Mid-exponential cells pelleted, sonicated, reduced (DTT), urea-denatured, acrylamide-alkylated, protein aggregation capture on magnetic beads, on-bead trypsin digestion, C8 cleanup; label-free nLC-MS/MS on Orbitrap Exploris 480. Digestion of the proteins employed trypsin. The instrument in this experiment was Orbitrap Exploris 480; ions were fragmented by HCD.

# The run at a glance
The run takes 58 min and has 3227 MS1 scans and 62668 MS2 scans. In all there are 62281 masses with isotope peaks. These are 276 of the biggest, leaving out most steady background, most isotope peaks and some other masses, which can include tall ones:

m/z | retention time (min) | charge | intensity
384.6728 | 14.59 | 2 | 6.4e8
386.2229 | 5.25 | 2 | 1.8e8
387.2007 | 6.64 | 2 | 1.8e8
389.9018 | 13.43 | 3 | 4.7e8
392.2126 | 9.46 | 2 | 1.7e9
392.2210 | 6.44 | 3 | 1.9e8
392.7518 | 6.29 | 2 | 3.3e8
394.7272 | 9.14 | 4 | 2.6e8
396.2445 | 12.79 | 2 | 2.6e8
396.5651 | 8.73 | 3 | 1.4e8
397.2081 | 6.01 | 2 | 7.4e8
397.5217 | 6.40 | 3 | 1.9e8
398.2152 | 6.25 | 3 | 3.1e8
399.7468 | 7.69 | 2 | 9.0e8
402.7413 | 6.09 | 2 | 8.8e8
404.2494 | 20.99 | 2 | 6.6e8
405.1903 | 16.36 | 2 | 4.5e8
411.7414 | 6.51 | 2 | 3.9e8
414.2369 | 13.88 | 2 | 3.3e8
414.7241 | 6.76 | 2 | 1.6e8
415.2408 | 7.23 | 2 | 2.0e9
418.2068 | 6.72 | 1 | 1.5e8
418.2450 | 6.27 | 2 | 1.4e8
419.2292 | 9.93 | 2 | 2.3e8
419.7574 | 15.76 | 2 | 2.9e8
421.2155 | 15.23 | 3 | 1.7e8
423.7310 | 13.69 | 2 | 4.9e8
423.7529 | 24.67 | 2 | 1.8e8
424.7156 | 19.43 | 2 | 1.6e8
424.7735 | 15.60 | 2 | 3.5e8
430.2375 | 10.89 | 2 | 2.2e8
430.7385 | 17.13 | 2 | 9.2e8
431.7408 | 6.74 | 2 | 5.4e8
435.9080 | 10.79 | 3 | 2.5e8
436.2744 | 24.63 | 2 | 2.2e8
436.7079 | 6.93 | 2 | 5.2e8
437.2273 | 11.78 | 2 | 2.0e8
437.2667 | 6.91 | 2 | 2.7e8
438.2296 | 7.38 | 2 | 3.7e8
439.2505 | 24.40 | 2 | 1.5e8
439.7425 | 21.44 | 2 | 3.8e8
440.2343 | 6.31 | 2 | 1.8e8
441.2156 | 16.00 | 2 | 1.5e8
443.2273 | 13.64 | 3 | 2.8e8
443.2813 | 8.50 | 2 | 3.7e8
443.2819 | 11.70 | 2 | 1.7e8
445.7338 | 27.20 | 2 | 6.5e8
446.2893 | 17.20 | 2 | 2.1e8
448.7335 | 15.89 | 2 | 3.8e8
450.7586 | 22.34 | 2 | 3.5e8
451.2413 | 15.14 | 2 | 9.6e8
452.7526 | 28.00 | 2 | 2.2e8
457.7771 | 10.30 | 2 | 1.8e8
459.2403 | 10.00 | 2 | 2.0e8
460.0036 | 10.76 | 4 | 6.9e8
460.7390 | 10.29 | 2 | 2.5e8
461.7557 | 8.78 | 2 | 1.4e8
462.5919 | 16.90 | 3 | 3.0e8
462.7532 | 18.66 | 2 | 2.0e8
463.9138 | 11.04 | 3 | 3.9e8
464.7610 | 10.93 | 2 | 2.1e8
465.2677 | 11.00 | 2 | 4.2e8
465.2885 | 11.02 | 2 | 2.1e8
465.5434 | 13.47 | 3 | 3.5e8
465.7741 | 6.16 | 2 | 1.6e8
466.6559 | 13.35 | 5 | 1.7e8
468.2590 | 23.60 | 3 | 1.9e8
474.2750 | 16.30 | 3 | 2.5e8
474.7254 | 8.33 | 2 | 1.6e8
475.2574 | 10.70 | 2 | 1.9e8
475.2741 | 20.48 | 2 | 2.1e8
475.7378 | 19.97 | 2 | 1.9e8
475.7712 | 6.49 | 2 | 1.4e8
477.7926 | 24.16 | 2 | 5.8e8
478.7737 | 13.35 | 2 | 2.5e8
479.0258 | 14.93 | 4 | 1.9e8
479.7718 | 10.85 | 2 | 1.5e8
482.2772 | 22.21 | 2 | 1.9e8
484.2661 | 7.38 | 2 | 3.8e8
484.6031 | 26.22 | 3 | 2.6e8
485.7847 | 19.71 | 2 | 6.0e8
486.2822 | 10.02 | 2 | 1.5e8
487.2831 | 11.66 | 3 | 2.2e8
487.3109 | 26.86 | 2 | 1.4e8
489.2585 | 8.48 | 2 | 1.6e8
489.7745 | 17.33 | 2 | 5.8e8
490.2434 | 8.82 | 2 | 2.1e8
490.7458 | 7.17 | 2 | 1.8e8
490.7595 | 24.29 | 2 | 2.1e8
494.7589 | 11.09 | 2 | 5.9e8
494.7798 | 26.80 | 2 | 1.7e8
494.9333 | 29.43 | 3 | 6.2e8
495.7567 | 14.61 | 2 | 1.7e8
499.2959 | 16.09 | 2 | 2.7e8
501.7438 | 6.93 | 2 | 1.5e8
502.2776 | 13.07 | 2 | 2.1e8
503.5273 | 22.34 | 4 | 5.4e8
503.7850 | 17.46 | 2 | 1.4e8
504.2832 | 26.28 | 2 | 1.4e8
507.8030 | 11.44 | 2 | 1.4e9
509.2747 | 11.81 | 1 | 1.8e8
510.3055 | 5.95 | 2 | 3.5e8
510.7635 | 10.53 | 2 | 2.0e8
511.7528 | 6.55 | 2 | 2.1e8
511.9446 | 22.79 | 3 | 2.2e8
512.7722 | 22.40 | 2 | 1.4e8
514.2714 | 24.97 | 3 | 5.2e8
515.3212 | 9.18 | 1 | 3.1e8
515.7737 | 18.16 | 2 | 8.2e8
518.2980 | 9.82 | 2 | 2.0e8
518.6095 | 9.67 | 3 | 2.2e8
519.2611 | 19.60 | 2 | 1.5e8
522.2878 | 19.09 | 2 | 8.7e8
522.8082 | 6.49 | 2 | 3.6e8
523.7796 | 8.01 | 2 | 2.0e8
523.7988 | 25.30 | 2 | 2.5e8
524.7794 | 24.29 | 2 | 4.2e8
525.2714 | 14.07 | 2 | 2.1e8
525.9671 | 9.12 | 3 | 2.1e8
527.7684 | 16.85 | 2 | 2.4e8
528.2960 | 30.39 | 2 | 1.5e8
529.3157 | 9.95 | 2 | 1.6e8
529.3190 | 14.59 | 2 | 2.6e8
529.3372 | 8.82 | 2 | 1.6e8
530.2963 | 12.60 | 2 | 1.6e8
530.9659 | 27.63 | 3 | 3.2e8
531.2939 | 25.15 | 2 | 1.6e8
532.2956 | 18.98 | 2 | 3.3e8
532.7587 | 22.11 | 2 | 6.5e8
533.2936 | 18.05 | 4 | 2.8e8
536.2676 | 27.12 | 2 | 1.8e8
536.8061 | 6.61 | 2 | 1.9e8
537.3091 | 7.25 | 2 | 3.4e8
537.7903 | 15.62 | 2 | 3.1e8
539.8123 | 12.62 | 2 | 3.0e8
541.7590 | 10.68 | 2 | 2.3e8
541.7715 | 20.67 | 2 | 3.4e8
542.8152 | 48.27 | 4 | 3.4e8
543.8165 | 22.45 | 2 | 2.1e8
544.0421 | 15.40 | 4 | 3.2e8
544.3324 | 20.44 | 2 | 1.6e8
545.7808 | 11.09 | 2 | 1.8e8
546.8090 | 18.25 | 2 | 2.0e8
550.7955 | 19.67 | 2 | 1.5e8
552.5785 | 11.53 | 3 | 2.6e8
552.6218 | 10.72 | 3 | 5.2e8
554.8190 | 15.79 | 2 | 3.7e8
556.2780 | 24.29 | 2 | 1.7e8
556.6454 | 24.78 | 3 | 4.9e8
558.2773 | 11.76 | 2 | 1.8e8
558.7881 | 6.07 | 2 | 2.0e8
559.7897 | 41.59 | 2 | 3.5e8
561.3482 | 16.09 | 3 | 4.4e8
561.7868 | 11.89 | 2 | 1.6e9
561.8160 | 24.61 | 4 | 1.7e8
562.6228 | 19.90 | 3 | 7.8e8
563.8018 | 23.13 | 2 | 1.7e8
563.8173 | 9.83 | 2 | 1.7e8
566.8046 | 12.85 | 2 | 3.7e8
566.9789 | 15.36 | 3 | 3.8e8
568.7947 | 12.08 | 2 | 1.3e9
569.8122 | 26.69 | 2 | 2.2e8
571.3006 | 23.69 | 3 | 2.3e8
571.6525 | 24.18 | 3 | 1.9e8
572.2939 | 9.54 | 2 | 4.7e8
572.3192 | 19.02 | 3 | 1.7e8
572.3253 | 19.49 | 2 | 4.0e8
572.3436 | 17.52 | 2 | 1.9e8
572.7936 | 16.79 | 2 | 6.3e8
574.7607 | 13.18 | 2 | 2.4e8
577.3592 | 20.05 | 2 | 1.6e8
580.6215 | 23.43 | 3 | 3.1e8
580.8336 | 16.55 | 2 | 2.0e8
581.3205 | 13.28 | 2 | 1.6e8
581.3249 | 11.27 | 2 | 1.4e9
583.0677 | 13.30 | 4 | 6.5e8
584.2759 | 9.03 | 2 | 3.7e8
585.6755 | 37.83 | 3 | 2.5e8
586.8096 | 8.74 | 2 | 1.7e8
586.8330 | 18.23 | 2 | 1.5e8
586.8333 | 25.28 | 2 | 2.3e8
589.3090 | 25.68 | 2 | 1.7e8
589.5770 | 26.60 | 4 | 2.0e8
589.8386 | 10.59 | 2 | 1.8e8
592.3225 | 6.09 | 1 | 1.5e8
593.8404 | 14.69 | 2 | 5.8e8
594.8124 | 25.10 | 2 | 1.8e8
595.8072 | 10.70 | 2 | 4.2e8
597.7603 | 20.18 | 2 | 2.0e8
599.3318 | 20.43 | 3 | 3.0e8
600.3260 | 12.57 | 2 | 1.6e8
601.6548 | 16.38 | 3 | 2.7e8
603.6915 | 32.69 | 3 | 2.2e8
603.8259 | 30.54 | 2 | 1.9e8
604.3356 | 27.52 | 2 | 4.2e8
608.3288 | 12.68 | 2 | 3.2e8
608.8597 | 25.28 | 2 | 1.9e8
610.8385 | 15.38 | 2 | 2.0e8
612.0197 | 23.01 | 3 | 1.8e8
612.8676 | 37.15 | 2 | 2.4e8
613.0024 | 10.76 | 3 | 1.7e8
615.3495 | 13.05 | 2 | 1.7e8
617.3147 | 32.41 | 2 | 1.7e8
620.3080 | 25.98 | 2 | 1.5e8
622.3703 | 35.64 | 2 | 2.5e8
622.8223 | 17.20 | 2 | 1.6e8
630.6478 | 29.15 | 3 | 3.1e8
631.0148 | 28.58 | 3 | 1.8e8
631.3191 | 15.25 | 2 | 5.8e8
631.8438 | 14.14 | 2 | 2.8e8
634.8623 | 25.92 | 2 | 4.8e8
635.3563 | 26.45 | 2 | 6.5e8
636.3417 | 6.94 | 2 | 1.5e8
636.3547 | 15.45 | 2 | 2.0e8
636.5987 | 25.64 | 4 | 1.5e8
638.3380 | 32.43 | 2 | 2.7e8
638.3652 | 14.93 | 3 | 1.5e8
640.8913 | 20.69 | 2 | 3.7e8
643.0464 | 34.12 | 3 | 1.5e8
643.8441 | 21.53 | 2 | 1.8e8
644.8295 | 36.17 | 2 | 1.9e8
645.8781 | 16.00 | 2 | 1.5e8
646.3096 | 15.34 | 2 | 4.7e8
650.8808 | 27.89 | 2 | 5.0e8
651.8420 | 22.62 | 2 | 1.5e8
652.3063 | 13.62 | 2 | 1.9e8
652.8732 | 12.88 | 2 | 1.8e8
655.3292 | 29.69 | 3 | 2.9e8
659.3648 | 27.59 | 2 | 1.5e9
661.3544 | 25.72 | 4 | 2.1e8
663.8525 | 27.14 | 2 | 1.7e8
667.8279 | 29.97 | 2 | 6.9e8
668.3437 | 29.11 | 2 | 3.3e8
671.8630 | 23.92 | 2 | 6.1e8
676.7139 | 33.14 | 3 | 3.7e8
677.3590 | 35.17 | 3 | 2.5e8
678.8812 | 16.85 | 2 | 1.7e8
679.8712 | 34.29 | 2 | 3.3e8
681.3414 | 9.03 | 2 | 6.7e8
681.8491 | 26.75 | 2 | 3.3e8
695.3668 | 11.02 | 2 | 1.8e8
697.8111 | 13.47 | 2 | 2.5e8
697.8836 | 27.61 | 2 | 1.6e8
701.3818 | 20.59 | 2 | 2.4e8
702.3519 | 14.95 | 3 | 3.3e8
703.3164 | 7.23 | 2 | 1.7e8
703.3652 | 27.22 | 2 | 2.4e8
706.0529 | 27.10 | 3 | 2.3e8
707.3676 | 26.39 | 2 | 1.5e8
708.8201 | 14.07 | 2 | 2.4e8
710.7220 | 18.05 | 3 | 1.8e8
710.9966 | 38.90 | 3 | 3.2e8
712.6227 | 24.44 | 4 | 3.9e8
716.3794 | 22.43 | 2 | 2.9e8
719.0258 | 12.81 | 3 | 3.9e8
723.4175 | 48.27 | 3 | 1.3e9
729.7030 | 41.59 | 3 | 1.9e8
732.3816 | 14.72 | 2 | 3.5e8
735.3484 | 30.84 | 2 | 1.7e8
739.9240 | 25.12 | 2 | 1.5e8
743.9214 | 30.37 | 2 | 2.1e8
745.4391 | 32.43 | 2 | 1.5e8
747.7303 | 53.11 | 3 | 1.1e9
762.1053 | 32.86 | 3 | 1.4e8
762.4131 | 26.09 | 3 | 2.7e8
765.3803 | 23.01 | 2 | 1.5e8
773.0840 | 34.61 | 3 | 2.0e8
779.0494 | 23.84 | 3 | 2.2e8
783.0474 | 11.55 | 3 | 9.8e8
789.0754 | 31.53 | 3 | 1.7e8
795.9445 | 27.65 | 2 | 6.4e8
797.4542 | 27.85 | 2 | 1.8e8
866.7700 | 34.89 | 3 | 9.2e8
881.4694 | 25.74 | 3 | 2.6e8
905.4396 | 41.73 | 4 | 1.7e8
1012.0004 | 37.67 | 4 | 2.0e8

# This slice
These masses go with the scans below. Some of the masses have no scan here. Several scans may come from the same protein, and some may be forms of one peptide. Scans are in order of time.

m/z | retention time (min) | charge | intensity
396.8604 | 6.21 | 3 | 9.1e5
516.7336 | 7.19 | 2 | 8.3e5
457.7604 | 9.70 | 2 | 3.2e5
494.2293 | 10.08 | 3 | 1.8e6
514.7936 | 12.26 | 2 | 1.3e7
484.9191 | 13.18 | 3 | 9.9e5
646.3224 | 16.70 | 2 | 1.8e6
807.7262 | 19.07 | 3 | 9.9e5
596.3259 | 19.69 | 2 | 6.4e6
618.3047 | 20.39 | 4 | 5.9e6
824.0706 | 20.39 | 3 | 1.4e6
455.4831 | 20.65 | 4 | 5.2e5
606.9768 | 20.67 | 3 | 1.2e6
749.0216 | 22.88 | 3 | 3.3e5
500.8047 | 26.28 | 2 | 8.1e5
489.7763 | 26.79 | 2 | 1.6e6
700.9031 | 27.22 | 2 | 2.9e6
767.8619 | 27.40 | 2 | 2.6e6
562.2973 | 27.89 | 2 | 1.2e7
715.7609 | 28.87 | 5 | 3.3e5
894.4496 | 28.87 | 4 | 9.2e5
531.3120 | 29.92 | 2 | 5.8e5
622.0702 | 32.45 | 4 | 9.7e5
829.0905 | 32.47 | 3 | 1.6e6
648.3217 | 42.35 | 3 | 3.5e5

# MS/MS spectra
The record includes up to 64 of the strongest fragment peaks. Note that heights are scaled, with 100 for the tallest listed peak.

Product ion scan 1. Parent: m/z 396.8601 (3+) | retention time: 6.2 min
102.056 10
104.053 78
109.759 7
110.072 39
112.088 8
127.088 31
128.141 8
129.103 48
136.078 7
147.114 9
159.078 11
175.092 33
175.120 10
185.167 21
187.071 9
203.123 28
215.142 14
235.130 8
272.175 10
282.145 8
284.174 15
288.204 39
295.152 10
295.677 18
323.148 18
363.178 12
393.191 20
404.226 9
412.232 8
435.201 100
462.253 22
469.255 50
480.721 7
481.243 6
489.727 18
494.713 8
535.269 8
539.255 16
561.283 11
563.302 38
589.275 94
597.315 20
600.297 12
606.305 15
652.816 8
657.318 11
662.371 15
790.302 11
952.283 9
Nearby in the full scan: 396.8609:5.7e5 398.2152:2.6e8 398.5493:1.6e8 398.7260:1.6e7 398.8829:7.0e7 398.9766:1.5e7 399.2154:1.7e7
Annotated peaks: 147.114 (y1+), 284.174 (y2+), 412.232 (y4+), 469.255 (y5+), 235.130 (y5++), 600.297 (y6+), 657.318 (y7+), 435.201 (b3+), 589.275 (b5+), 129.103 (y1-H2O+), 561.283 (a5+), 323.148 (GGAH internal), 104.053 (immonium M), 110.072 (immonium H), 112.088 (immonium R-NH3), 136.078 (immonium Y)
Sequence: RYDPGMGGAHK (very strong, 99%)
Source protein: GNAT family N-acetyltransferase (C3Y92_16340, A0A4P6HPU4, Solidesulfovibrio carbinolicus)

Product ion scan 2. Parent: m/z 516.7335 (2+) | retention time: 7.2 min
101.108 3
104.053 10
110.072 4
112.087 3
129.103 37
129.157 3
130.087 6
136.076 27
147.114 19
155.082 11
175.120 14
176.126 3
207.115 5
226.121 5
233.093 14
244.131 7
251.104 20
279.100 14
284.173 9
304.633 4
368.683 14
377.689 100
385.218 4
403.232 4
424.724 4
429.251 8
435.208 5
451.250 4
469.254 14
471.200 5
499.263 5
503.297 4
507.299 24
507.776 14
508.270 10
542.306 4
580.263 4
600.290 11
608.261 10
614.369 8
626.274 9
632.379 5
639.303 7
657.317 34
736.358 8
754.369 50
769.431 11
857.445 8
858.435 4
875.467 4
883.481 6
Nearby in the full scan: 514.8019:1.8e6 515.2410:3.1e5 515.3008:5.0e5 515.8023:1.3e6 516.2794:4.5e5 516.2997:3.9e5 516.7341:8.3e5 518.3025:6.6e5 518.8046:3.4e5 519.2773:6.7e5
Relative to scan 1, this peptide measures about 156.11 Da lighter. Shared peaks include that scan's y1+, y2+, y5+, y6+ and y7+. Shifted by that mass: that scan's b3+ to 279.100 (b2+ here).
Annotated peaks: 147.114 (y1+), 284.173 (y2+), 469.254 (y5+), 600.290 (y6+), 657.317 (y7+), 754.369 (y8+), 377.689 (y8++), 435.208 (y9++), 279.100 (b2+), 129.103 (y1-H2O+), 130.087 (y1-NH3+), 251.104 (a2+), 155.082 (PG internal), 101.108 (immonium K), 104.053 (immonium M), 110.072 (immonium H), 136.076 (immonium Y)
Sequence: YDPGMGGAHK (very strong, 99%)
Source protein: GNAT family N-acetyltransferase (C3Y92_16340, A0A4P6HPU4, Solidesulfovibrio carbinolicus)

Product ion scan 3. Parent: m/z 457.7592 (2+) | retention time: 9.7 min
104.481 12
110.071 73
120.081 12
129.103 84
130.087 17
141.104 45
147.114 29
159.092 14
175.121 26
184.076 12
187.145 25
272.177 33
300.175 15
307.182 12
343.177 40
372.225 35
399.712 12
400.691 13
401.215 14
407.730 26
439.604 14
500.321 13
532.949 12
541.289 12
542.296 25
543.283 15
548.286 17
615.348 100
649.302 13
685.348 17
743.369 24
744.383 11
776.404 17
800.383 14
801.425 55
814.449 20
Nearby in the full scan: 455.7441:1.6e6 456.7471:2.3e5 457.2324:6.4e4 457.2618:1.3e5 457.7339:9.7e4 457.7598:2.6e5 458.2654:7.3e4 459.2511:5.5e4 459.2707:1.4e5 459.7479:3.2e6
Annotated peaks: 147.114 (y1+), 372.225 (y4+), 500.321 (y5+), 615.348 (y6+), 801.425 (y7+), 401.215 (y7++), 300.175 (b2+), 129.103 (y1-H2O+), 130.087 (y1-NH3+), 272.177 (a2+), 159.092 (immonium W)
Sequence: LWDKPGAK (very strong, 99%)
Source protein: Chemotaxis protein (C3Y92_18245, A0A4P6HP75, Solidesulfovibrio carbinolicus)

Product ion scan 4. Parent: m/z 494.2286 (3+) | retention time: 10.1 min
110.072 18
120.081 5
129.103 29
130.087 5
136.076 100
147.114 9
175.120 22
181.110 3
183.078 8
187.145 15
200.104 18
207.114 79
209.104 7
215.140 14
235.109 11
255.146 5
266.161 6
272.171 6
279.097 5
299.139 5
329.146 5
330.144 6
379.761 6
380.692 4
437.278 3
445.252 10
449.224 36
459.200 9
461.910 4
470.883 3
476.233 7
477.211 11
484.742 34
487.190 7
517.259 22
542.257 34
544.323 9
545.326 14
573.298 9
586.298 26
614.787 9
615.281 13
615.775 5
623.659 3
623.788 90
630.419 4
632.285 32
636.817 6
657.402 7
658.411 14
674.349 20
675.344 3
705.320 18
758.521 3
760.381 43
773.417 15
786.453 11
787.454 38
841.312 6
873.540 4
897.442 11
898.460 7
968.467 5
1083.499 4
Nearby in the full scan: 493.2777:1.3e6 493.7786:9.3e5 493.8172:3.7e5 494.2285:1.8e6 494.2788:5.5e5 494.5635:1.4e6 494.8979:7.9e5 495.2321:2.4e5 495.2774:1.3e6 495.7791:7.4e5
Annotated peaks: 175.120 (y1+), 272.171 (y2+), 517.259 (y4+), 632.285 (y5+), 760.381 (y6+), 380.692 (y6++), 897.442 (y7+), 449.224 (y7++), 484.742 (y8++), 1083.499 (y9+), 542.257 (y9++), 623.788 (y10++), 705.320 (y11++), 235.109 (b2+), 255.146 (y2-NH3+), 476.233 (y8-NH3++), 614.787 (y10-H2O++), 615.281 (y10-NH3++), 207.114 (a2+), 181.110 (AH-CO internal), 209.104 (AH internal), 266.161 (HK internal), 279.097 (YD internal), 110.072 (immonium H), 136.076 (immonium Y)
Sequence: AYYDAHKDNMPR (very strong, 99%)
Source protein: Chemotaxis protein (C3Y92_18245, A0A4P6HP75, Solidesulfovibrio carbinolicus)
Likely also present: AQELVAQAR (2+), giving 200.104 (b2+), 329.146 (b3+), 445.252 (y4+), 544.323 (y5+), 657.402 (y6+), 786.453 (y7+)

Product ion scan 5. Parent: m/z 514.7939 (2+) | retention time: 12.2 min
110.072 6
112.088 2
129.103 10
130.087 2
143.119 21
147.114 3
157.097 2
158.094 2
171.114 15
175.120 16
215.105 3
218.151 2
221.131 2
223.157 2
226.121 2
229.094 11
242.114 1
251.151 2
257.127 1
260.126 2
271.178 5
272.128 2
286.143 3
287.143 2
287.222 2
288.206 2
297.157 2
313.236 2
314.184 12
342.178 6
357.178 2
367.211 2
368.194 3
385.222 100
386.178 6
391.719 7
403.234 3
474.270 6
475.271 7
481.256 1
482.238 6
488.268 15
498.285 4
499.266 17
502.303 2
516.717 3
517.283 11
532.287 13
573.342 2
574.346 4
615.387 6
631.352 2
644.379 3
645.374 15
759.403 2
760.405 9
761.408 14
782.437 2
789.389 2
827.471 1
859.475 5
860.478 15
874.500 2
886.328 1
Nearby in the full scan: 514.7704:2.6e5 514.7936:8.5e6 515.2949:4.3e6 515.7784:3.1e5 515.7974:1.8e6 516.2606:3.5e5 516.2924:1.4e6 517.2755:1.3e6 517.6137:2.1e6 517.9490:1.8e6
Annotated peaks: 147.114 (y1+), 218.151 (y2+), 403.234 (y4+), 474.270 (y5+), 573.342 (y6+), 644.379 (y7+), 759.403 (y8+), 171.114 (b2+), 129.103 (y1-H2O+), 130.087 (y1-NH3+), 385.222 (y4-H2O+), 143.119 (a2+)
Sequence: AVVDAVAGQAK (strong, 90%)
Source protein: Chemotaxis protein (C3Y92_18245, A0A4P6HP75, Solidesulfovibrio carbinolicus)

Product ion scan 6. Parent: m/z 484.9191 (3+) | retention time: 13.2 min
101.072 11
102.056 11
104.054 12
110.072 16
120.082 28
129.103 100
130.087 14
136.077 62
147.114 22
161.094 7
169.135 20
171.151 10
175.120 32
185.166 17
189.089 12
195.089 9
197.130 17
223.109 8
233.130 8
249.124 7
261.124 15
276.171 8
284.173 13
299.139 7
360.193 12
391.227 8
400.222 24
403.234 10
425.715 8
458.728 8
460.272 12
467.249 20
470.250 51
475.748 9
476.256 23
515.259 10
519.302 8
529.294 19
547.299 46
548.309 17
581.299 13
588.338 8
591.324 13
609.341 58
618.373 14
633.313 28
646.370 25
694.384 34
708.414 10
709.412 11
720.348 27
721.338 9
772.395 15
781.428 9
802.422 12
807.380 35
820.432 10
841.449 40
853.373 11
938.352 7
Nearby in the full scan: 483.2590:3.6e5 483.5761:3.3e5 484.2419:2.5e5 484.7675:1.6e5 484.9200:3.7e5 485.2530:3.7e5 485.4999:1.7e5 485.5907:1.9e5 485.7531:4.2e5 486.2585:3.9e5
Annotated peaks: 175.120 (y1+), 470.250 (y4+), 633.313 (y5+), 720.348 (y6+), 807.380 (y7+), 460.272 (b4+), 547.299 (b5+), 646.370 (b6+), 820.432 (b8+), 529.294 (b5-H2O+), 802.422 (b8-H2O+), 618.373 (a6+), 110.072 (immonium H), 120.082 (immonium F), 136.077 (immonium Y)
Sequence: RGFVSVSSYSAHR (very strong, 99%)
Source protein: GNAT family N-acetyltransferase (C3Y92_16340, A0A4P6HPU4, Solidesulfovibrio carbinolicus)

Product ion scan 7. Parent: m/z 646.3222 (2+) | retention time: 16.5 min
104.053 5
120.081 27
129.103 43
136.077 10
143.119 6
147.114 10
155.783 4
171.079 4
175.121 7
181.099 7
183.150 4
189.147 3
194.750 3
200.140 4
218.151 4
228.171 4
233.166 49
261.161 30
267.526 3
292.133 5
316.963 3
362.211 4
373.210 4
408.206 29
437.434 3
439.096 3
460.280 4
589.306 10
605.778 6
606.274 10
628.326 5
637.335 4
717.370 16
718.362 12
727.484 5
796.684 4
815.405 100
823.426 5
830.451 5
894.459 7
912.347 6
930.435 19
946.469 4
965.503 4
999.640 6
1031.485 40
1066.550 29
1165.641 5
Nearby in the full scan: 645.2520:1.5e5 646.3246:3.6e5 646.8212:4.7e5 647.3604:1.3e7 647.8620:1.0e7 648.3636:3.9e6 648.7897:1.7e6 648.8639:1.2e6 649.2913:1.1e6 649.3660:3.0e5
Annotated peaks: 175.121 (y1+), 589.306 (y5+), 718.362 (y6+), 815.405 (y7+), 408.206 (y7++), 930.435 (y8+), 1031.485 (y9+), 261.161 (b2+), 362.211 (b3+), 233.166 (a2+), 120.081 (immonium F)
Sequence: FLTDPEANQTR (very strong, 99%)
Source protein: GNAT family N-acetyltransferase (C3Y92_16340, A0A4P6HPU4, Solidesulfovibrio carbinolicus)

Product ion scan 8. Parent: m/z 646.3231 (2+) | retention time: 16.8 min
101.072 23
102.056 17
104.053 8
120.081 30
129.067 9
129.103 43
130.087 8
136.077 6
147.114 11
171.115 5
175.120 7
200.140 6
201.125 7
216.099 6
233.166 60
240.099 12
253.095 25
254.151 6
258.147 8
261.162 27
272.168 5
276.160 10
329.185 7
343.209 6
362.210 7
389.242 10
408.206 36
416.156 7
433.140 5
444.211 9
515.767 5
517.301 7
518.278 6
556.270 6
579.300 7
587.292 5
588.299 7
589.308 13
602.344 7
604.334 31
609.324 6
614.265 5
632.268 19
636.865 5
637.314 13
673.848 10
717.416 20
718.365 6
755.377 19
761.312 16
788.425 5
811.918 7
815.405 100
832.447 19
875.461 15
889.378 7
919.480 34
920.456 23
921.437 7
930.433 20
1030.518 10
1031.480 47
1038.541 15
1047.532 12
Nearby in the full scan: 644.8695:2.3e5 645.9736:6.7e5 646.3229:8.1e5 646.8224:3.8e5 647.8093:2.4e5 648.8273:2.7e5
The same precursor as scan 7 and at about the same time. The peaks in common include that scan's b2+, b3+, y1+, y5+, y7+, y7++, y8+ and y9+.
Annotated peaks: 175.120 (y1+), 589.308 (y5+), 815.405 (y7+), 408.206 (y7++), 930.433 (y8+), 1031.480 (y9+), 261.162 (b2+), 362.210 (b3+), 233.166 (a2+), 637.314 (prec-H2O++), 101.072 (immonium Q), 102.056 (immonium E), 120.081 (immonium F)
Sequence: FLTDPEANQTR (very strong, 99%)
Source protein: GNAT family N-acetyltransferase (C3Y92_16340, A0A4P6HPU4, Solidesulfovibrio carbinolicus)

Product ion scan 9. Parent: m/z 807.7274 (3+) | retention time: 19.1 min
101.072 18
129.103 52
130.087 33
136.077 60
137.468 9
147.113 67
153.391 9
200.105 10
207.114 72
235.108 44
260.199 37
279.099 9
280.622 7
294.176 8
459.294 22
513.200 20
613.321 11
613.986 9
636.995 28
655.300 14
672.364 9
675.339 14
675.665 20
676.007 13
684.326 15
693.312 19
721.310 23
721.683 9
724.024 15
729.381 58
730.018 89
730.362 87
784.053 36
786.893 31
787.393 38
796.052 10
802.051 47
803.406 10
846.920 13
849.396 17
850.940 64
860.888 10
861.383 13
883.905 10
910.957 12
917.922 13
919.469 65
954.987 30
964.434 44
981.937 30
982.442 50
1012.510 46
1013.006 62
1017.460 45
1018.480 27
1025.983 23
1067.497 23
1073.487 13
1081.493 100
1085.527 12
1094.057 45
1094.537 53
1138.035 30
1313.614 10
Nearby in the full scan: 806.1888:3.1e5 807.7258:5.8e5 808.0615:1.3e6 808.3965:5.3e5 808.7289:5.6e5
Against scan 4, this peptide measures about 940.50 Da heavier. Recurring here: that scan's b2+. Moved by the same mass, divided by the ion's charge: that scan's y6++ to 850.940 (y14++ here), y7++ to 919.469 (y15++ here), y8++ to 954.987 (y16++ here), y9++ to 1012.510 (y17++ here).
Annotated peaks: 147.113 (y1+), 260.199 (y2+), 459.294 (y4+), 672.364 (y11++), 729.381 (y12++), 786.893 (y13++), 850.940 (y14++), 919.469 (y15++), 954.987 (y16++), 1012.510 (y17++), 675.339 (y17+++), 784.053 (y19+++), 235.108 (b2+), 513.200 (b4+), 721.310 (b6+), 849.396 (b7+), 964.434 (b8+), 860.888 (b14++), 981.937 (b16++), 1017.460 (b17++), 1081.493 (b18++), 1138.035 (b19++), 129.103 (y1-H2O+), 130.087 (y1-NH3+), 910.957 (y15-NH3++), 1085.527 (y18-NH3++), 207.114 (a2+), 802.051 (prec-NH3+++), 200.105 (AQ internal), 279.099 (YD internal), 101.072 (immonium Q), 136.077 (immonium Y), 787.393 (y13++ M+1), 861.383 (b14++ M+1), 982.442 (b16++ M+1), 1013.006 (y17++ M+1)
Sequence: AYYDAHKDNMPREEIEAQIK (very strong, 99%)
Source protein: Chemotaxis protein (C3Y92_18245, A0A4P6HP75, Solidesulfovibrio carbinolicus)

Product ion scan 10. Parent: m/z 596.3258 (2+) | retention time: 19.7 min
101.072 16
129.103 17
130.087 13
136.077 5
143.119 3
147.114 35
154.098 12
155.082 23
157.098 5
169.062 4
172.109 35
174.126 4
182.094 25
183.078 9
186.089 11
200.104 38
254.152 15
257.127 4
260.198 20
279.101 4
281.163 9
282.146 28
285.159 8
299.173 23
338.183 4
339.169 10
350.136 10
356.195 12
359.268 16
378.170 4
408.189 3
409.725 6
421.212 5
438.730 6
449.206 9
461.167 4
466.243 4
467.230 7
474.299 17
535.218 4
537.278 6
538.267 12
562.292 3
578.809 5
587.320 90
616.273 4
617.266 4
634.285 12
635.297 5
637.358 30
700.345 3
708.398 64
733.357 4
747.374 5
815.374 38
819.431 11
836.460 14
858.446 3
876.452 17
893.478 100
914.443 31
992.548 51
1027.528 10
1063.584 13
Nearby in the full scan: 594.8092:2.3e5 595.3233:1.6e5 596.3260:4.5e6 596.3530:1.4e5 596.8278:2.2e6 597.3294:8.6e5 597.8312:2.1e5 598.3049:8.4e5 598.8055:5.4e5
Annotated peaks: 147.114 (y1+), 260.198 (y2+), 359.268 (y3+), 474.299 (y4+), 637.358 (y5+), 708.398 (y6+), 836.460 (y7+), 893.478 (y8+), 992.548 (y9+), 1063.584 (y10+), 200.104 (b2+), 299.173 (b3+), 356.195 (b4+), 129.103 (y1-H2O+), 130.087 (y1-NH3+), 819.431 (y7-NH3+), 409.725 (y7-H2O++), 876.452 (y8-NH3+), 438.730 (y8-NH3++), 182.094 (b2-H2O+), 183.078 (b2-NH3+), 281.163 (b3-H2O+), 282.146 (b3-NH3+), 338.183 (b4-H2O+), 339.169 (b4-NH3+), 466.243 (b5-H2O+), 467.230 (b5-NH3+), 537.278 (b6-H2O+), 538.267 (b6-NH3+), 700.345 (b7-H2O+), 815.374 (b8-H2O+), 914.443 (b9-H2O+), 1027.528 (b10-H2O+), 101.072 (a1+), 172.109 (a2+), 587.320 (prec-H2O++), 157.098 (VG internal), 186.089 (GQ internal), 257.127 (GQA internal), 279.101 (YD internal), 285.159 (VGQ internal), 350.136 (AYD internal), 378.170 (YDV internal), 449.206 (AYDV internal), 136.077 (immonium Y)
Sequence: QAVGQAYDVIK (very strong, 99%)
Source protein: Chemotaxis protein (C3Y92_18245, A0A4P6HP75, Solidesulfovibrio carbinolicus)

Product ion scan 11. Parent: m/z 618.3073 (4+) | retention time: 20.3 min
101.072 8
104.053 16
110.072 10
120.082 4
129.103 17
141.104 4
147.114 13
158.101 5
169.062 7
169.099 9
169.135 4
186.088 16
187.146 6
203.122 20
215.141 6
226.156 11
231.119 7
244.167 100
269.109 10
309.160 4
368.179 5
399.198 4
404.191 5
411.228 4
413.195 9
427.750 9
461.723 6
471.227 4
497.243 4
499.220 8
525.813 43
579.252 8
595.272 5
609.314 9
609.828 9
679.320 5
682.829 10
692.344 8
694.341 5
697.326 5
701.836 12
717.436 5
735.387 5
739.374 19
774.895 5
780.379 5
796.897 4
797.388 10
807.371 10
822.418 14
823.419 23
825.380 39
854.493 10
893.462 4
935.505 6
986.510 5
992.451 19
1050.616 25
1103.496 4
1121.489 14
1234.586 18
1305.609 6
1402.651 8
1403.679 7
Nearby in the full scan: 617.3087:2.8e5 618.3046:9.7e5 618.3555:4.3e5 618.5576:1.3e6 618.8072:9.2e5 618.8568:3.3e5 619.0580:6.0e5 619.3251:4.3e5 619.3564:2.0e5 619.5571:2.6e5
Annotated peaks: 147.114 (y1+), 244.167 (y2+), 735.387 (y6+), 822.418 (y7+), 935.505 (y8+), 682.829 (y12++), 739.374 (y13++), 774.895 (y14++), 823.419 (y15++), 986.510 (y18++), 780.379 (y21+++), 231.119 (b2+), 499.220 (b4+), 697.326 (b6+), 825.380 (b7+), 413.195 (b7++), 461.723 (b8++), 497.243 (b9++), 129.103 (y1-H2O+), 226.156 (y2-H2O+), 609.314 (y11-H2O++), 679.320 (b6-H2O+), 807.371 (b7-H2O+), 404.191 (b7-H2O++), 1402.651 (b13-H2O+), 1403.679 (b13-NH3+), 701.836 (b13-H2O++), 203.122 (a2+), 471.227 (a4+), 797.388 (a7+), 141.104 (PA-CO internal), 169.099 (PA internal), 186.088 (GQ internal), 269.109 (MH internal), 368.179 (VMH internal), 411.228 (PALE internal), 101.072 (immonium Q), 104.053 (immonium M), 110.072 (immonium H)
Sequence: MVMHPTQPALEGQDISGYRDPK (very strong, 99%)
Source protein: Chemotaxis protein (C3Y92_18245, A0A4P6HP75, Solidesulfovibrio carbinolicus)

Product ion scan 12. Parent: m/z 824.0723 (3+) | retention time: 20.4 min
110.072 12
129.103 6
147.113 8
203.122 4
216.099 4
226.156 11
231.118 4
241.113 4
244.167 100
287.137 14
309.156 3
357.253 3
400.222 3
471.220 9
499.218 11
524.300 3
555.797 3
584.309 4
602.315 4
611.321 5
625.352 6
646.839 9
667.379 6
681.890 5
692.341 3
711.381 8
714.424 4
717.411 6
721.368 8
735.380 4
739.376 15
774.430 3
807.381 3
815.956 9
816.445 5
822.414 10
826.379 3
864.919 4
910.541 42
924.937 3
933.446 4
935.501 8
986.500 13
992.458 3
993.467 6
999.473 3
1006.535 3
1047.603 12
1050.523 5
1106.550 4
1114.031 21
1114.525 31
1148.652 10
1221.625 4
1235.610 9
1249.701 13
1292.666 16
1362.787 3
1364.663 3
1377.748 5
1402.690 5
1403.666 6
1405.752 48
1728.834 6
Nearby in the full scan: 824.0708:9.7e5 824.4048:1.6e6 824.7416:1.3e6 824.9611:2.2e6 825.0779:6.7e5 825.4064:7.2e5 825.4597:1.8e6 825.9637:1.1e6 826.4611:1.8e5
The same neutral mass as scan 11, in a different charge state and at about the same time. Shared peaks include that scan's b4+, y1+, y2+, y6+, y7+, y8+, y13++ and y18++.
Annotated peaks: 147.113 (y1+), 244.167 (y2+), 735.380 (y6+), 822.414 (y7+), 935.501 (y8+), 1050.523 (y9+), 1364.663 (y12+), 739.376 (y13++), 986.500 (y18++), 231.118 (b2+), 499.218 (b4+), 993.467 (b9+), 1106.550 (b10+), 1235.610 (b11+), 1114.031 (b20++), 129.103 (y1-H2O+), 226.156 (y2-H2O+), 807.381 (b7-H2O+), 1402.690 (b13-H2O+), 1403.666 (b13-NH3+), 203.122 (a2+), 471.220 (a4+), 110.072 (immonium H), 1114.525 (b20++ M+1)
Sequence: MVMHPTQPALEGQDISGYRDPK (very strong, 99%)
Source protein: Chemotaxis protein (C3Y92_18245, A0A4P6HP75, Solidesulfovibrio carbinolicus)

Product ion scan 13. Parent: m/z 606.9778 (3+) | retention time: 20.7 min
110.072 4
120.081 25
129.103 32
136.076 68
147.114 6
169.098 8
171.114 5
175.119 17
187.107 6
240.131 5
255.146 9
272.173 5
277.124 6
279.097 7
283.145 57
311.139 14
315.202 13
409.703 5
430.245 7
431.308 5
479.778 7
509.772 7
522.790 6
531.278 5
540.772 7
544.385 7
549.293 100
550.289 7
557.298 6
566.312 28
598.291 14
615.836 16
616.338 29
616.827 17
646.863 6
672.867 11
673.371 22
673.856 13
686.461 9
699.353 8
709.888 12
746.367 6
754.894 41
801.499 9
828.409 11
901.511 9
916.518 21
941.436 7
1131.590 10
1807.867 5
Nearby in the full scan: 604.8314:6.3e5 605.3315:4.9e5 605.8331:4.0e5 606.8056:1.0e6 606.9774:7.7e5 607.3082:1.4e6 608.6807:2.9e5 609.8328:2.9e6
Annotated peaks: 175.119 (y1+), 431.308 (y3+), 544.385 (y4+), 686.461 (y6+), 801.499 (y7+), 916.518 (y8+), 522.790 (y9++), 1131.590 (y10+), 566.312 (y10++), 615.836 (y11++), 754.894 (y13++), 828.409 (y14++), 311.139 (b2+), 557.298 (y10-H2O++), 746.367 (y13-NH3++), 283.145 (a2+), 169.098 (VS-H2O internal), 187.107 (VS internal), 279.097 (YD internal), 120.081 (immonium F), 136.076 (immonium Y)
Sequence: YFYDVSQDDAALKKR (very strong, 99%)
Source protein: Chemotaxis protein (C3Y92_18245, A0A4P6HP75, Solidesulfovibrio carbinolicus)

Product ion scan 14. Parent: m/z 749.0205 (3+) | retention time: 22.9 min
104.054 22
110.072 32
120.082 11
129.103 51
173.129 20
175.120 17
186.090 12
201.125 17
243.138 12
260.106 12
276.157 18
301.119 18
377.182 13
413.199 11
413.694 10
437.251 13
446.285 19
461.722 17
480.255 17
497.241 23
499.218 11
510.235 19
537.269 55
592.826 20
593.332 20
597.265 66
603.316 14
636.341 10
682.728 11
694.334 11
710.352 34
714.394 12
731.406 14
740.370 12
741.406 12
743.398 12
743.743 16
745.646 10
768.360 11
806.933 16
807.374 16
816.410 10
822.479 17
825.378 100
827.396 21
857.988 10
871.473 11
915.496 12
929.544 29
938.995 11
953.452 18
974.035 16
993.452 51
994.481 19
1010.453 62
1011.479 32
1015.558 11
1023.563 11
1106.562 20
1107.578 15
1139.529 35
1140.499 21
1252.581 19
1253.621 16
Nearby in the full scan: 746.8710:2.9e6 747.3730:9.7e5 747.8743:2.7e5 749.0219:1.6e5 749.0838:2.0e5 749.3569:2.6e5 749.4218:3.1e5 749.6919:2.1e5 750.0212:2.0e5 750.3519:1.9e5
Against scan 12, the neutral mass is about 225.16 Da lighter. Recurring here: that scan's b4+ and b10+. Shifted by that mass: that scan's y6+ to 510.235 (y4+ here), y7+ to 597.265 (y5+ here), y8+ to 710.352 (y6+ here).
Annotated peaks: 510.235 (y4+), 597.265 (y5+), 710.352 (y6+), 953.452 (y8+), 1010.453 (y9+), 1252.581 (y11+), 499.218 (b4+), 825.378 (b7+), 413.199 (b7++), 461.722 (b8++), 497.241 (b9++), 1106.562 (b10+), 768.360 (b14++), 807.374 (b7-H2O+), 301.119 (GQD internal), 104.054 (immonium M), 110.072 (immonium H)
Sequence: MVMHPTQPALEGQDISGYRD (strong, 90%)
Source protein: Chemotaxis protein (C3Y92_18245, A0A4P6HP75, Solidesulfovibrio carbinolicus)

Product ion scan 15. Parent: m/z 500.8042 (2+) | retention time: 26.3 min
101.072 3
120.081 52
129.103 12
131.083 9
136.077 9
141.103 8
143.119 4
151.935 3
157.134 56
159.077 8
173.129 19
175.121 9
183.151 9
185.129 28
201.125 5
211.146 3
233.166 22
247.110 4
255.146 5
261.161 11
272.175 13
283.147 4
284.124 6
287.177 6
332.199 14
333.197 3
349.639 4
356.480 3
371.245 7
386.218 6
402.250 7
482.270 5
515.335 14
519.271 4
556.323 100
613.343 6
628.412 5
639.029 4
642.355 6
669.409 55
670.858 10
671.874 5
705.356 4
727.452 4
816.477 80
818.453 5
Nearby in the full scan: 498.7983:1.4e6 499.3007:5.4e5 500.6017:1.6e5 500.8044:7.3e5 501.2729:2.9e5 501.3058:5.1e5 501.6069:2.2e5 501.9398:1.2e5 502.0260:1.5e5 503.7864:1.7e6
Annotated peaks: 175.121 (y1+), 272.175 (y2+), 371.245 (y3+), 556.323 (y5+), 669.409 (y6+), 816.477 (y7+), 185.129 (b2+), 332.199 (b3+), 255.146 (y2-NH3+), 482.270 (y4-NH3+), 613.343 (b6-NH3+), 157.134 (a2+), 233.166 (IF-CO internal), 261.161 (IF internal), 101.072 (immonium Q), 120.081 (immonium F)
Sequence: AIFLGQVPR (very strong, 99%)
Source protein: Glycosyl transferase family 1 (C3Y92_04525, A0A4P6HIB3, Solidesulfovibrio carbinolicus)

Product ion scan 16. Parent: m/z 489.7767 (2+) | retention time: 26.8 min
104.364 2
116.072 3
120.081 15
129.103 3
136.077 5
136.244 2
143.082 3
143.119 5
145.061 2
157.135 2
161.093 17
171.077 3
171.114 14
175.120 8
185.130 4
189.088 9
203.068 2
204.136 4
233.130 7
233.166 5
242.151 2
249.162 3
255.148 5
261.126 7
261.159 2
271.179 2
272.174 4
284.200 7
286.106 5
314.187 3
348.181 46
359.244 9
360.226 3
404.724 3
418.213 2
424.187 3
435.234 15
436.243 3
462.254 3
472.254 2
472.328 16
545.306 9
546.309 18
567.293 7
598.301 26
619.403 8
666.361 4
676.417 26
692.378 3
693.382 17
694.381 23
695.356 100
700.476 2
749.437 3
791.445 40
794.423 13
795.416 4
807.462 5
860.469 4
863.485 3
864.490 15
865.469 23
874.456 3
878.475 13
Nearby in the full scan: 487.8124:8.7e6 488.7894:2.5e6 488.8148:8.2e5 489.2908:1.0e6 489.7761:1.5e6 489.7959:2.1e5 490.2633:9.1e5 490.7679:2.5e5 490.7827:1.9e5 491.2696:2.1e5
Annotated peaks: 175.120 (y1+), 272.174 (y2+), 435.234 (y3+), 598.301 (y4+), 695.356 (y5+), 348.181 (y5++), 404.724 (y6++), 865.469 (y7+), 171.114 (b2+), 284.200 (b3+), 255.148 (y2-NH3+), 418.213 (y3-NH3+), 143.119 (a2+), 233.130 (PY-CO internal), 261.126 (PY internal), 424.187 (PYY internal), 136.077 (immonium Y)
Sequence: LGLPYYPR (very strong, 99%)
Source protein: GNAT family N-acetyltransferase (C3Y92_16340, A0A4P6HPU4, Solidesulfovibrio carbinolicus)

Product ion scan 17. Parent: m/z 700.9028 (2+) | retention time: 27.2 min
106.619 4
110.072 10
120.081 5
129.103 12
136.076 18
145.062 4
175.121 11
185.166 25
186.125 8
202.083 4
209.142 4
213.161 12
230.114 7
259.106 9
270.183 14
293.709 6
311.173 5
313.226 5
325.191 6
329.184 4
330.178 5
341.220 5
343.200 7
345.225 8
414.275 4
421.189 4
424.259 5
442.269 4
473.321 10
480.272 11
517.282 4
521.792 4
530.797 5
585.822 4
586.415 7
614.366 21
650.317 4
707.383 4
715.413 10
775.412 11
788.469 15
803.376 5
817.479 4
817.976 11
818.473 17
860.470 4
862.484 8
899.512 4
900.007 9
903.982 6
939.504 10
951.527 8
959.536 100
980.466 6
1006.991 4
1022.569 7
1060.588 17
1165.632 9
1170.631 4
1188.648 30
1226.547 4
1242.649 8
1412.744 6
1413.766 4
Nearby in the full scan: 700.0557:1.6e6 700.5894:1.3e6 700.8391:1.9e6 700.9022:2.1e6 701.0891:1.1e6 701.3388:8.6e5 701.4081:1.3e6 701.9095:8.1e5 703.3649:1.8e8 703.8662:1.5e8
Annotated peaks: 175.121 (y1+), 345.225 (y3+), 614.366 (y6+), 715.413 (y7+), 862.484 (y8+), 959.536 (y9+), 480.272 (y9++), 1060.588 (y10+), 530.797 (y10++), 1188.648 (y12+), 213.161 (b2+), 270.183 (b3+), 341.220 (b4+), 442.269 (b5+), 521.792 (y10-H2O++), 1170.631 (y12-H2O+), 585.822 (y12-H2O++), 424.259 (b5-H2O+), 185.166 (a2+), 313.226 (a4+), 414.275 (a5+), 230.114 (GAT internal), 329.184 (VGAT internal), 343.200 (ATGL internal), 120.081 (immonium F)
Sequence: LVGATPFTPATGLR (very strong, 99%)
Source protein: GNAT family N-acetyltransferase (C3Y92_16340, A0A4P6HPU4, Solidesulfovibrio carbinolicus)

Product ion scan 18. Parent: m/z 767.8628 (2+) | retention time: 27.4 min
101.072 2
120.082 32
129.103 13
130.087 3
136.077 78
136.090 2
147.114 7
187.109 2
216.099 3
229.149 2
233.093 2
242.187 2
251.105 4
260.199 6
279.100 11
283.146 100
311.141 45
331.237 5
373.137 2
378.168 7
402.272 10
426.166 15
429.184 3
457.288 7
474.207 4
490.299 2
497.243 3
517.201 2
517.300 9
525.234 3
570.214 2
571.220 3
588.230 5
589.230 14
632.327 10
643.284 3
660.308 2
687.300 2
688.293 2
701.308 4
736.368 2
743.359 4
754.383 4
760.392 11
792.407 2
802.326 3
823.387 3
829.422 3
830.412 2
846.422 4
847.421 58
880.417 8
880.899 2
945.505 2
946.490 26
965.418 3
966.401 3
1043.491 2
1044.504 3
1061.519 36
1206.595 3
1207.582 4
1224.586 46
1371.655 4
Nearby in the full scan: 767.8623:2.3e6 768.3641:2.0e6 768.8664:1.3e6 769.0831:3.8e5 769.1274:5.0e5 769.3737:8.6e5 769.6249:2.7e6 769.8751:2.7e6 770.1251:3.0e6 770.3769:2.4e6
Relative to scan 13, the neutral mass is about 284.20 Da lighter. Shared peaks include scan 13's b2+. Shifted by that mass: scan 13's y7+ to 517.300 (y5+ here), y8+ to 632.327 (y6+ here).
Annotated peaks: 147.114 (y1+), 260.199 (y2+), 331.237 (y3+), 402.272 (y4+), 517.300 (y5+), 632.327 (y6+), 760.392 (y7+), 847.421 (y8+), 946.490 (y9+), 1061.519 (y10+), 1224.586 (y11+), 1371.655 (y12+), 311.141 (b2+), 474.207 (b3+), 589.230 (b4+), 688.293 (b5+), 129.103 (y1-H2O+), 130.087 (y1-NH3+), 242.187 (y2-H2O+), 743.359 (y7-NH3+), 829.422 (y8-H2O+), 1043.491 (y10-H2O+), 1044.504 (y10-NH3+), 571.220 (b4-H2O+), 283.146 (a2+), 660.308 (a5+), 187.109 (VS internal), 216.099 (SQ internal), 251.105 (YD-CO internal), 279.100 (YD internal), 373.137 (DDAA internal), 378.168 (YDV internal), 426.166 (FYD internal), 525.234 (FYDV internal), 101.072 (immonium Q), 120.082 (immonium F), 136.077 (immonium Y)
Sequence: YFYDVSQDDAALK (very strong, 99%)
Source protein: Chemotaxis protein (C3Y92_18245, A0A4P6HP75, Solidesulfovibrio carbinolicus)

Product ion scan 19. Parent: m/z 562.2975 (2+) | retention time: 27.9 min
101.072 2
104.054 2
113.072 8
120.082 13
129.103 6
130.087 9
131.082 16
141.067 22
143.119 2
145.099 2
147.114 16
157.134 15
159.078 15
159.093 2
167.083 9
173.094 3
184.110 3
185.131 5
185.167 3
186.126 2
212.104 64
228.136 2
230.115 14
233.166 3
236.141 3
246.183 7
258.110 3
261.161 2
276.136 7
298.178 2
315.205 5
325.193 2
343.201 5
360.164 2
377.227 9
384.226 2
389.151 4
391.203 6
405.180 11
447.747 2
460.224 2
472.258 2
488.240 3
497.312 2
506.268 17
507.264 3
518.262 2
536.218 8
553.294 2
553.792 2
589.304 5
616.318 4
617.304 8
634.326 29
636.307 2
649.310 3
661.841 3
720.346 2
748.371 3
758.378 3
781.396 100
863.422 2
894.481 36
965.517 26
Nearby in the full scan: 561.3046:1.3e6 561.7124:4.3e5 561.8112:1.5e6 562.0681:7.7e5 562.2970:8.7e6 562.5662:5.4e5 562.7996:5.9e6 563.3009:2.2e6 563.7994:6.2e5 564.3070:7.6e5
Annotated peaks: 147.114 (y1+), 246.183 (y2+), 377.227 (y3+), 506.268 (y4+), 634.326 (y5+), 781.396 (y6+), 391.203 (y6++), 894.481 (y7+), 447.747 (y7++), 965.517 (y8+), 159.078 (b2+), 230.115 (b3+), 343.201 (b4+), 129.103 (y1-H2O+), 130.087 (y1-NH3+), 616.318 (y5-H2O+), 617.304 (y5-NH3+), 141.067 (b2-H2O+), 212.104 (b3-H2O+), 325.193 (b4-H2O+), 472.258 (b5-H2O+), 131.082 (a2+), 315.205 (a4+), 553.294 (prec-H2O++), 145.099 (TA-CO internal), 157.134 (AL-CO internal), 173.094 (TA internal), 185.131 (AL internal), 233.166 (LF-CO internal), 258.110 (QE internal), 261.161 (LF internal), 276.136 (FQ internal), 389.151 (QEM internal), 405.180 (FQE internal), 518.262 (LFQE internal), 536.218 (FQEM internal), 101.072 (immonium Q), 104.054 (immonium M), 120.082 (immonium F), 553.792 (prec-H2O++ M+1)
Sequence: GTALFQEMVK (very strong, 99%)
Source protein: Chemotaxis protein (C3Y92_18245, A0A4P6HP75, Solidesulfovibrio carbinolicus)

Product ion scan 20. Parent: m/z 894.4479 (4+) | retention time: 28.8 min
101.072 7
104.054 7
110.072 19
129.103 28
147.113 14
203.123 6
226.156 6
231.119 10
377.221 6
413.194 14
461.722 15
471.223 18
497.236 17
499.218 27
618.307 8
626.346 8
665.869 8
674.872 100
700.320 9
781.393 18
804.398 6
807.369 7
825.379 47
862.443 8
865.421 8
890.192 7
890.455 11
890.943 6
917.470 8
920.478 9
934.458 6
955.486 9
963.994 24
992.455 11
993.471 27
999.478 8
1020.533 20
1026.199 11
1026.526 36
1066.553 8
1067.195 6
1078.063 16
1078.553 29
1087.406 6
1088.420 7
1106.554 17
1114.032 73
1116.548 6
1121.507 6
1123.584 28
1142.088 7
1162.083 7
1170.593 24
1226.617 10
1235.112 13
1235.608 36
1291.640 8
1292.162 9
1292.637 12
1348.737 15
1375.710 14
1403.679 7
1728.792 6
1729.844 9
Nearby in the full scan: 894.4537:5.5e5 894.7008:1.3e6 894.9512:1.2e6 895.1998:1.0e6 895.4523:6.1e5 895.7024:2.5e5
Against scan 11, this peptide measures about 1104.56 Da heavier. Shared peaks include scan 11's b2+, b4+, b7+, b7++, b8++, b9++ and y1+. Shifted by that mass, divided by the ion's charge: scan 11's y2+ to 1348.737 (y12+ here), y12++ to 1235.112 (y22++ here), y13++ to 1291.640 (y23++ here), y15++ to 1375.710 (y25++ here).
Annotated peaks: 147.113 (y1+), 377.221 (y3+), 781.393 (y6+), 1066.553 (y9+), 1123.584 (y10+), 626.346 (y11++), 1348.737 (y12+), 674.872 (y12++), 920.478 (y16++), 963.994 (y17++), 1020.533 (y18++), 1078.063 (y19++), 1142.088 (y20++), 1170.593 (y21++), 1235.112 (y22++), 1291.640 (y23++), 1375.710 (y25++), 917.470 (y25+++), 1026.199 (y28+++), 231.119 (b2+), 499.218 (b4+), 825.379 (b7+), 413.194 (b7++), 461.722 (b8++), 993.471 (b9+), 497.236 (b9++), 1106.554 (b10+), 1235.608 (b11+), 618.307 (b11++), 1292.637 (b12+), 1114.032 (b20++), 129.103 (y1-H2O+), 665.869 (y12-H2O++), 955.486 (y17-NH3++), 1162.083 (y21-NH3++), 1226.617 (y22-NH3++), 807.369 (b7-H2O+), 1403.679 (b13-NH3+), 203.123 (a2+), 471.223 (a4+), 1078.553 (a10+), 890.192 (prec-NH3++++), 226.156 (PK internal), 101.072 (immonium Q), 104.054 (immonium M), 110.072 (immonium H), 1026.526 (y28+++ M+1)
Sequence: MVMHPTQPALEGQDISGYRDPKGTALFQEMVK (very strong, 98%)
Source protein: Chemotaxis protein (C3Y92_18245, A0A4P6HP75, Solidesulfovibrio carbinolicus)

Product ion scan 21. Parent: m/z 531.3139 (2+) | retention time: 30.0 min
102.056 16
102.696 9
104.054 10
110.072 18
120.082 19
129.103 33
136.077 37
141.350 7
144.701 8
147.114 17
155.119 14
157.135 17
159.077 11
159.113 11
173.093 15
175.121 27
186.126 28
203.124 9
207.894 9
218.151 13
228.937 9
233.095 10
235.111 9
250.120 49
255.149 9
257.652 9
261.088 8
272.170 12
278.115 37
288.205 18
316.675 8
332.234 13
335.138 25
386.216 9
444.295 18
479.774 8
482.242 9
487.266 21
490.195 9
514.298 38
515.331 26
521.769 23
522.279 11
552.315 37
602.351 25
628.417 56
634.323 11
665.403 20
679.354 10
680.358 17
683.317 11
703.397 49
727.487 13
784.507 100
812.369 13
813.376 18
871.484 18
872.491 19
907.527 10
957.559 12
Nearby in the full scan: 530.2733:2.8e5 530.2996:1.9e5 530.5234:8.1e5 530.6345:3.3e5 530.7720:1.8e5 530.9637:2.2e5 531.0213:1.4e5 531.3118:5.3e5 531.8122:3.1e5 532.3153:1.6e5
Annotated peaks: 175.121 (y1+), 288.205 (y2+), 444.295 (y4+), 515.331 (y5+), 628.417 (y6+), 727.487 (y7+), 784.507 (y8+), 278.115 (b2+), 335.138 (b3+), 261.088 (b2-NH3+), 250.120 (a2+), 136.077 (immonium Y)
Sequence: NYGVLAGVLR (very strong, 99%)
Source protein: Glycosyl transferase family 1 (C3Y92_04525, A0A4P6HIB3, Solidesulfovibrio carbinolicus)

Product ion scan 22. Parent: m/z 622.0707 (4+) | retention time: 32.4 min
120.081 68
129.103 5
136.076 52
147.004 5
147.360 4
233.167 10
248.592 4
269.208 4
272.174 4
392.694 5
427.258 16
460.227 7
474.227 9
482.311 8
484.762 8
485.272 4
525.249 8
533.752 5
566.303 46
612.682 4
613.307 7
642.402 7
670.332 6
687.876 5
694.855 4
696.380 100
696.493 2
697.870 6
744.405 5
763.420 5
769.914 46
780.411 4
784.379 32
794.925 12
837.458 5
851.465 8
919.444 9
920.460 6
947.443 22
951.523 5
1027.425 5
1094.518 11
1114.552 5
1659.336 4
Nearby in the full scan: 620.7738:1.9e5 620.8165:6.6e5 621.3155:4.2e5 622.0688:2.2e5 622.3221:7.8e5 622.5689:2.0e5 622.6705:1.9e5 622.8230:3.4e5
Annotated peaks: 272.174 (y2+), 482.311 (y4+), 427.258 (y7++), 484.762 (y8++), 566.303 (y9++), 696.380 (y11++), 769.914 (y12++), 613.307 (b5+), 670.332 (b6+), 784.379 (b7+), 392.694 (b7++), 947.443 (b8+), 474.227 (b8++), 1094.518 (b9+), 687.876 (y11-NH3++), 120.081 (immonium F), 136.076 (immonium Y)
Sequence: MRLPDGNYFFIYDNTRPIPR (very strong, 99%)
Source protein: Chemotaxis protein (C3Y92_18245, A0A4P6HP75, Solidesulfovibrio carbinolicus)

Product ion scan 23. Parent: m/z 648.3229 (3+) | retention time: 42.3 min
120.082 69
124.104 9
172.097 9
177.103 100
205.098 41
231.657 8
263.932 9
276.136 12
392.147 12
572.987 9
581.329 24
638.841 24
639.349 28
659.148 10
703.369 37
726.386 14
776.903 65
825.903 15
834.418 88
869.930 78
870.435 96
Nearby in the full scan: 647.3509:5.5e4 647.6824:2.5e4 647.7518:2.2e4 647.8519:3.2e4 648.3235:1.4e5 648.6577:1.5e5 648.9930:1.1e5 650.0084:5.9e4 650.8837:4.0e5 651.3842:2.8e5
Annotated peaks: 581.329 (y10++), 638.841 (y11++), 703.369 (y12++), 776.903 (y13++), 834.418 (y14++), 869.930 (y15++), 205.098 (b2+), 276.136 (b3+), 825.903 (y14-NH3++), 177.103 (a2+), 392.147 (DFE internal), 120.082 (immonium F), 639.349 (y11++ M+1), 870.435 (y15++ M+1)
Sequence: GFADFEDFLGTLNANRR (strong, 90%)
Source protein: GNAT family N-acetyltransferase (C3Y92_16340, A0A4P6HPU4, Solidesulfovibrio carbinolicus)

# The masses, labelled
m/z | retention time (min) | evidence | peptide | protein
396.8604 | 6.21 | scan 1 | RYDPGMGGAHK | GNAT family N-acetyltransferase (A0A4P6HPU4)
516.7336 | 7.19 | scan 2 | YDPGMGGAHK | GNAT family N-acetyltransferase (A0A4P6HPU4)
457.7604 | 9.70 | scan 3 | LWDKPGAK | Chemotaxis protein (A0A4P6HP75)
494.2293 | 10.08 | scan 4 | AYYDAHKDNMPR | Chemotaxis protein (A0A4P6HP75)
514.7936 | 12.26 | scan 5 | AVVDAVAGQAK | Chemotaxis protein (A0A4P6HP75)
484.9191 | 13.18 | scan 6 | RGFVSVSSYSAHR | GNAT family N-acetyltransferase (A0A4P6HPU4)
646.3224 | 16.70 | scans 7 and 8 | FLTDPEANQTR | GNAT family N-acetyltransferase (A0A4P6HPU4)
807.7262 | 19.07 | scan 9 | AYYDAHKDNMPREEIEAQIK | Chemotaxis protein (A0A4P6HP75)
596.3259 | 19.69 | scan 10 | QAVGQAYDVIK | Chemotaxis protein (A0A4P6HP75)
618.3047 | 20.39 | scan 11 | MVMHPTQPALEGQDISGYRDPK | Chemotaxis protein (A0A4P6HP75)
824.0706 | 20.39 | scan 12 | MVMHPTQPALEGQDISGYRDPK | Chemotaxis protein (A0A4P6HP75)
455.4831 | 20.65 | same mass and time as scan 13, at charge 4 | YFYDVSQDDAALKKR | Chemotaxis protein (A0A4P6HP75)
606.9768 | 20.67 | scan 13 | YFYDVSQDDAALKKR | Chemotaxis protein (A0A4P6HP75)
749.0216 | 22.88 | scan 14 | MVMHPTQPALEGQDISGYRD | Chemotaxis protein (A0A4P6HP75)
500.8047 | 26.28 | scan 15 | AIFLGQVPR | Glycosyl transferase family 1 (A0A4P6HIB3)
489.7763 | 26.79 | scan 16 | LGLPYYPR | GNAT family N-acetyltransferase (A0A4P6HPU4)
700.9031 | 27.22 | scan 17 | LVGATPFTPATGLR | GNAT family N-acetyltransferase (A0A4P6HPU4)
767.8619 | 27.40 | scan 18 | YFYDVSQDDAALK | Chemotaxis protein (A0A4P6HP75)
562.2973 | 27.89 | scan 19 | GTALFQEMVK | Chemotaxis protein (A0A4P6HP75)
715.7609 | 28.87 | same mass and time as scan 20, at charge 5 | MVMHPTQPALEGQDISGYRDPKGTALFQEMVK | Chemotaxis protein (A0A4P6HP75)
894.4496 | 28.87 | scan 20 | MVMHPTQPALEGQDISGYRDPKGTALFQEMVK | Chemotaxis protein (A0A4P6HP75)
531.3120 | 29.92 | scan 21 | NYGVLAGVLR | Glycosyl transferase family 1 (A0A4P6HIB3)
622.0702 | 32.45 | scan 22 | MRLPDGNYFFIYDNTRPIPR | Chemotaxis protein (A0A4P6HP75)
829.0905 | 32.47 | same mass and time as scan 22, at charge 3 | MRLPDGNYFFIYDNTRPIPR | Chemotaxis protein (A0A4P6HP75)
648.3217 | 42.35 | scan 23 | GFADFEDFLGTLNANRR | GNAT family N-acetyltransferase (A0A4P6HPU4)

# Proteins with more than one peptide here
- Scans 1, 2, 6, 7, 8, 16, 17 and 23: 7 peptides of GNAT family N-acetyltransferase (C3Y92_16340, A0A4P6HPU4, Solidesulfovibrio carbinolicus). These scans cover residues 98-130, 183-199, 327-337 and 340-352 of its 389 residues.
- Scans 3, 4, 5, 9, 10, 11, 12, 13, 14, 18, 19, 20 and 22: 12 peptides of Chemotaxis protein (C3Y92_18245, A0A4P6HP75, Solidesulfovibrio carbinolicus). These scans cover residues 61-86, 93-123, 146-177, 190-197 and 241-260 of its 884 residues.
- Scans 15 and 21: 2 peptides of Glycosyl transferase family 1 (C3Y92_04525, A0A4P6HIB3, Solidesulfovibrio carbinolicus). These scans cover residues 249-257 and 356-365 of its 371 residues.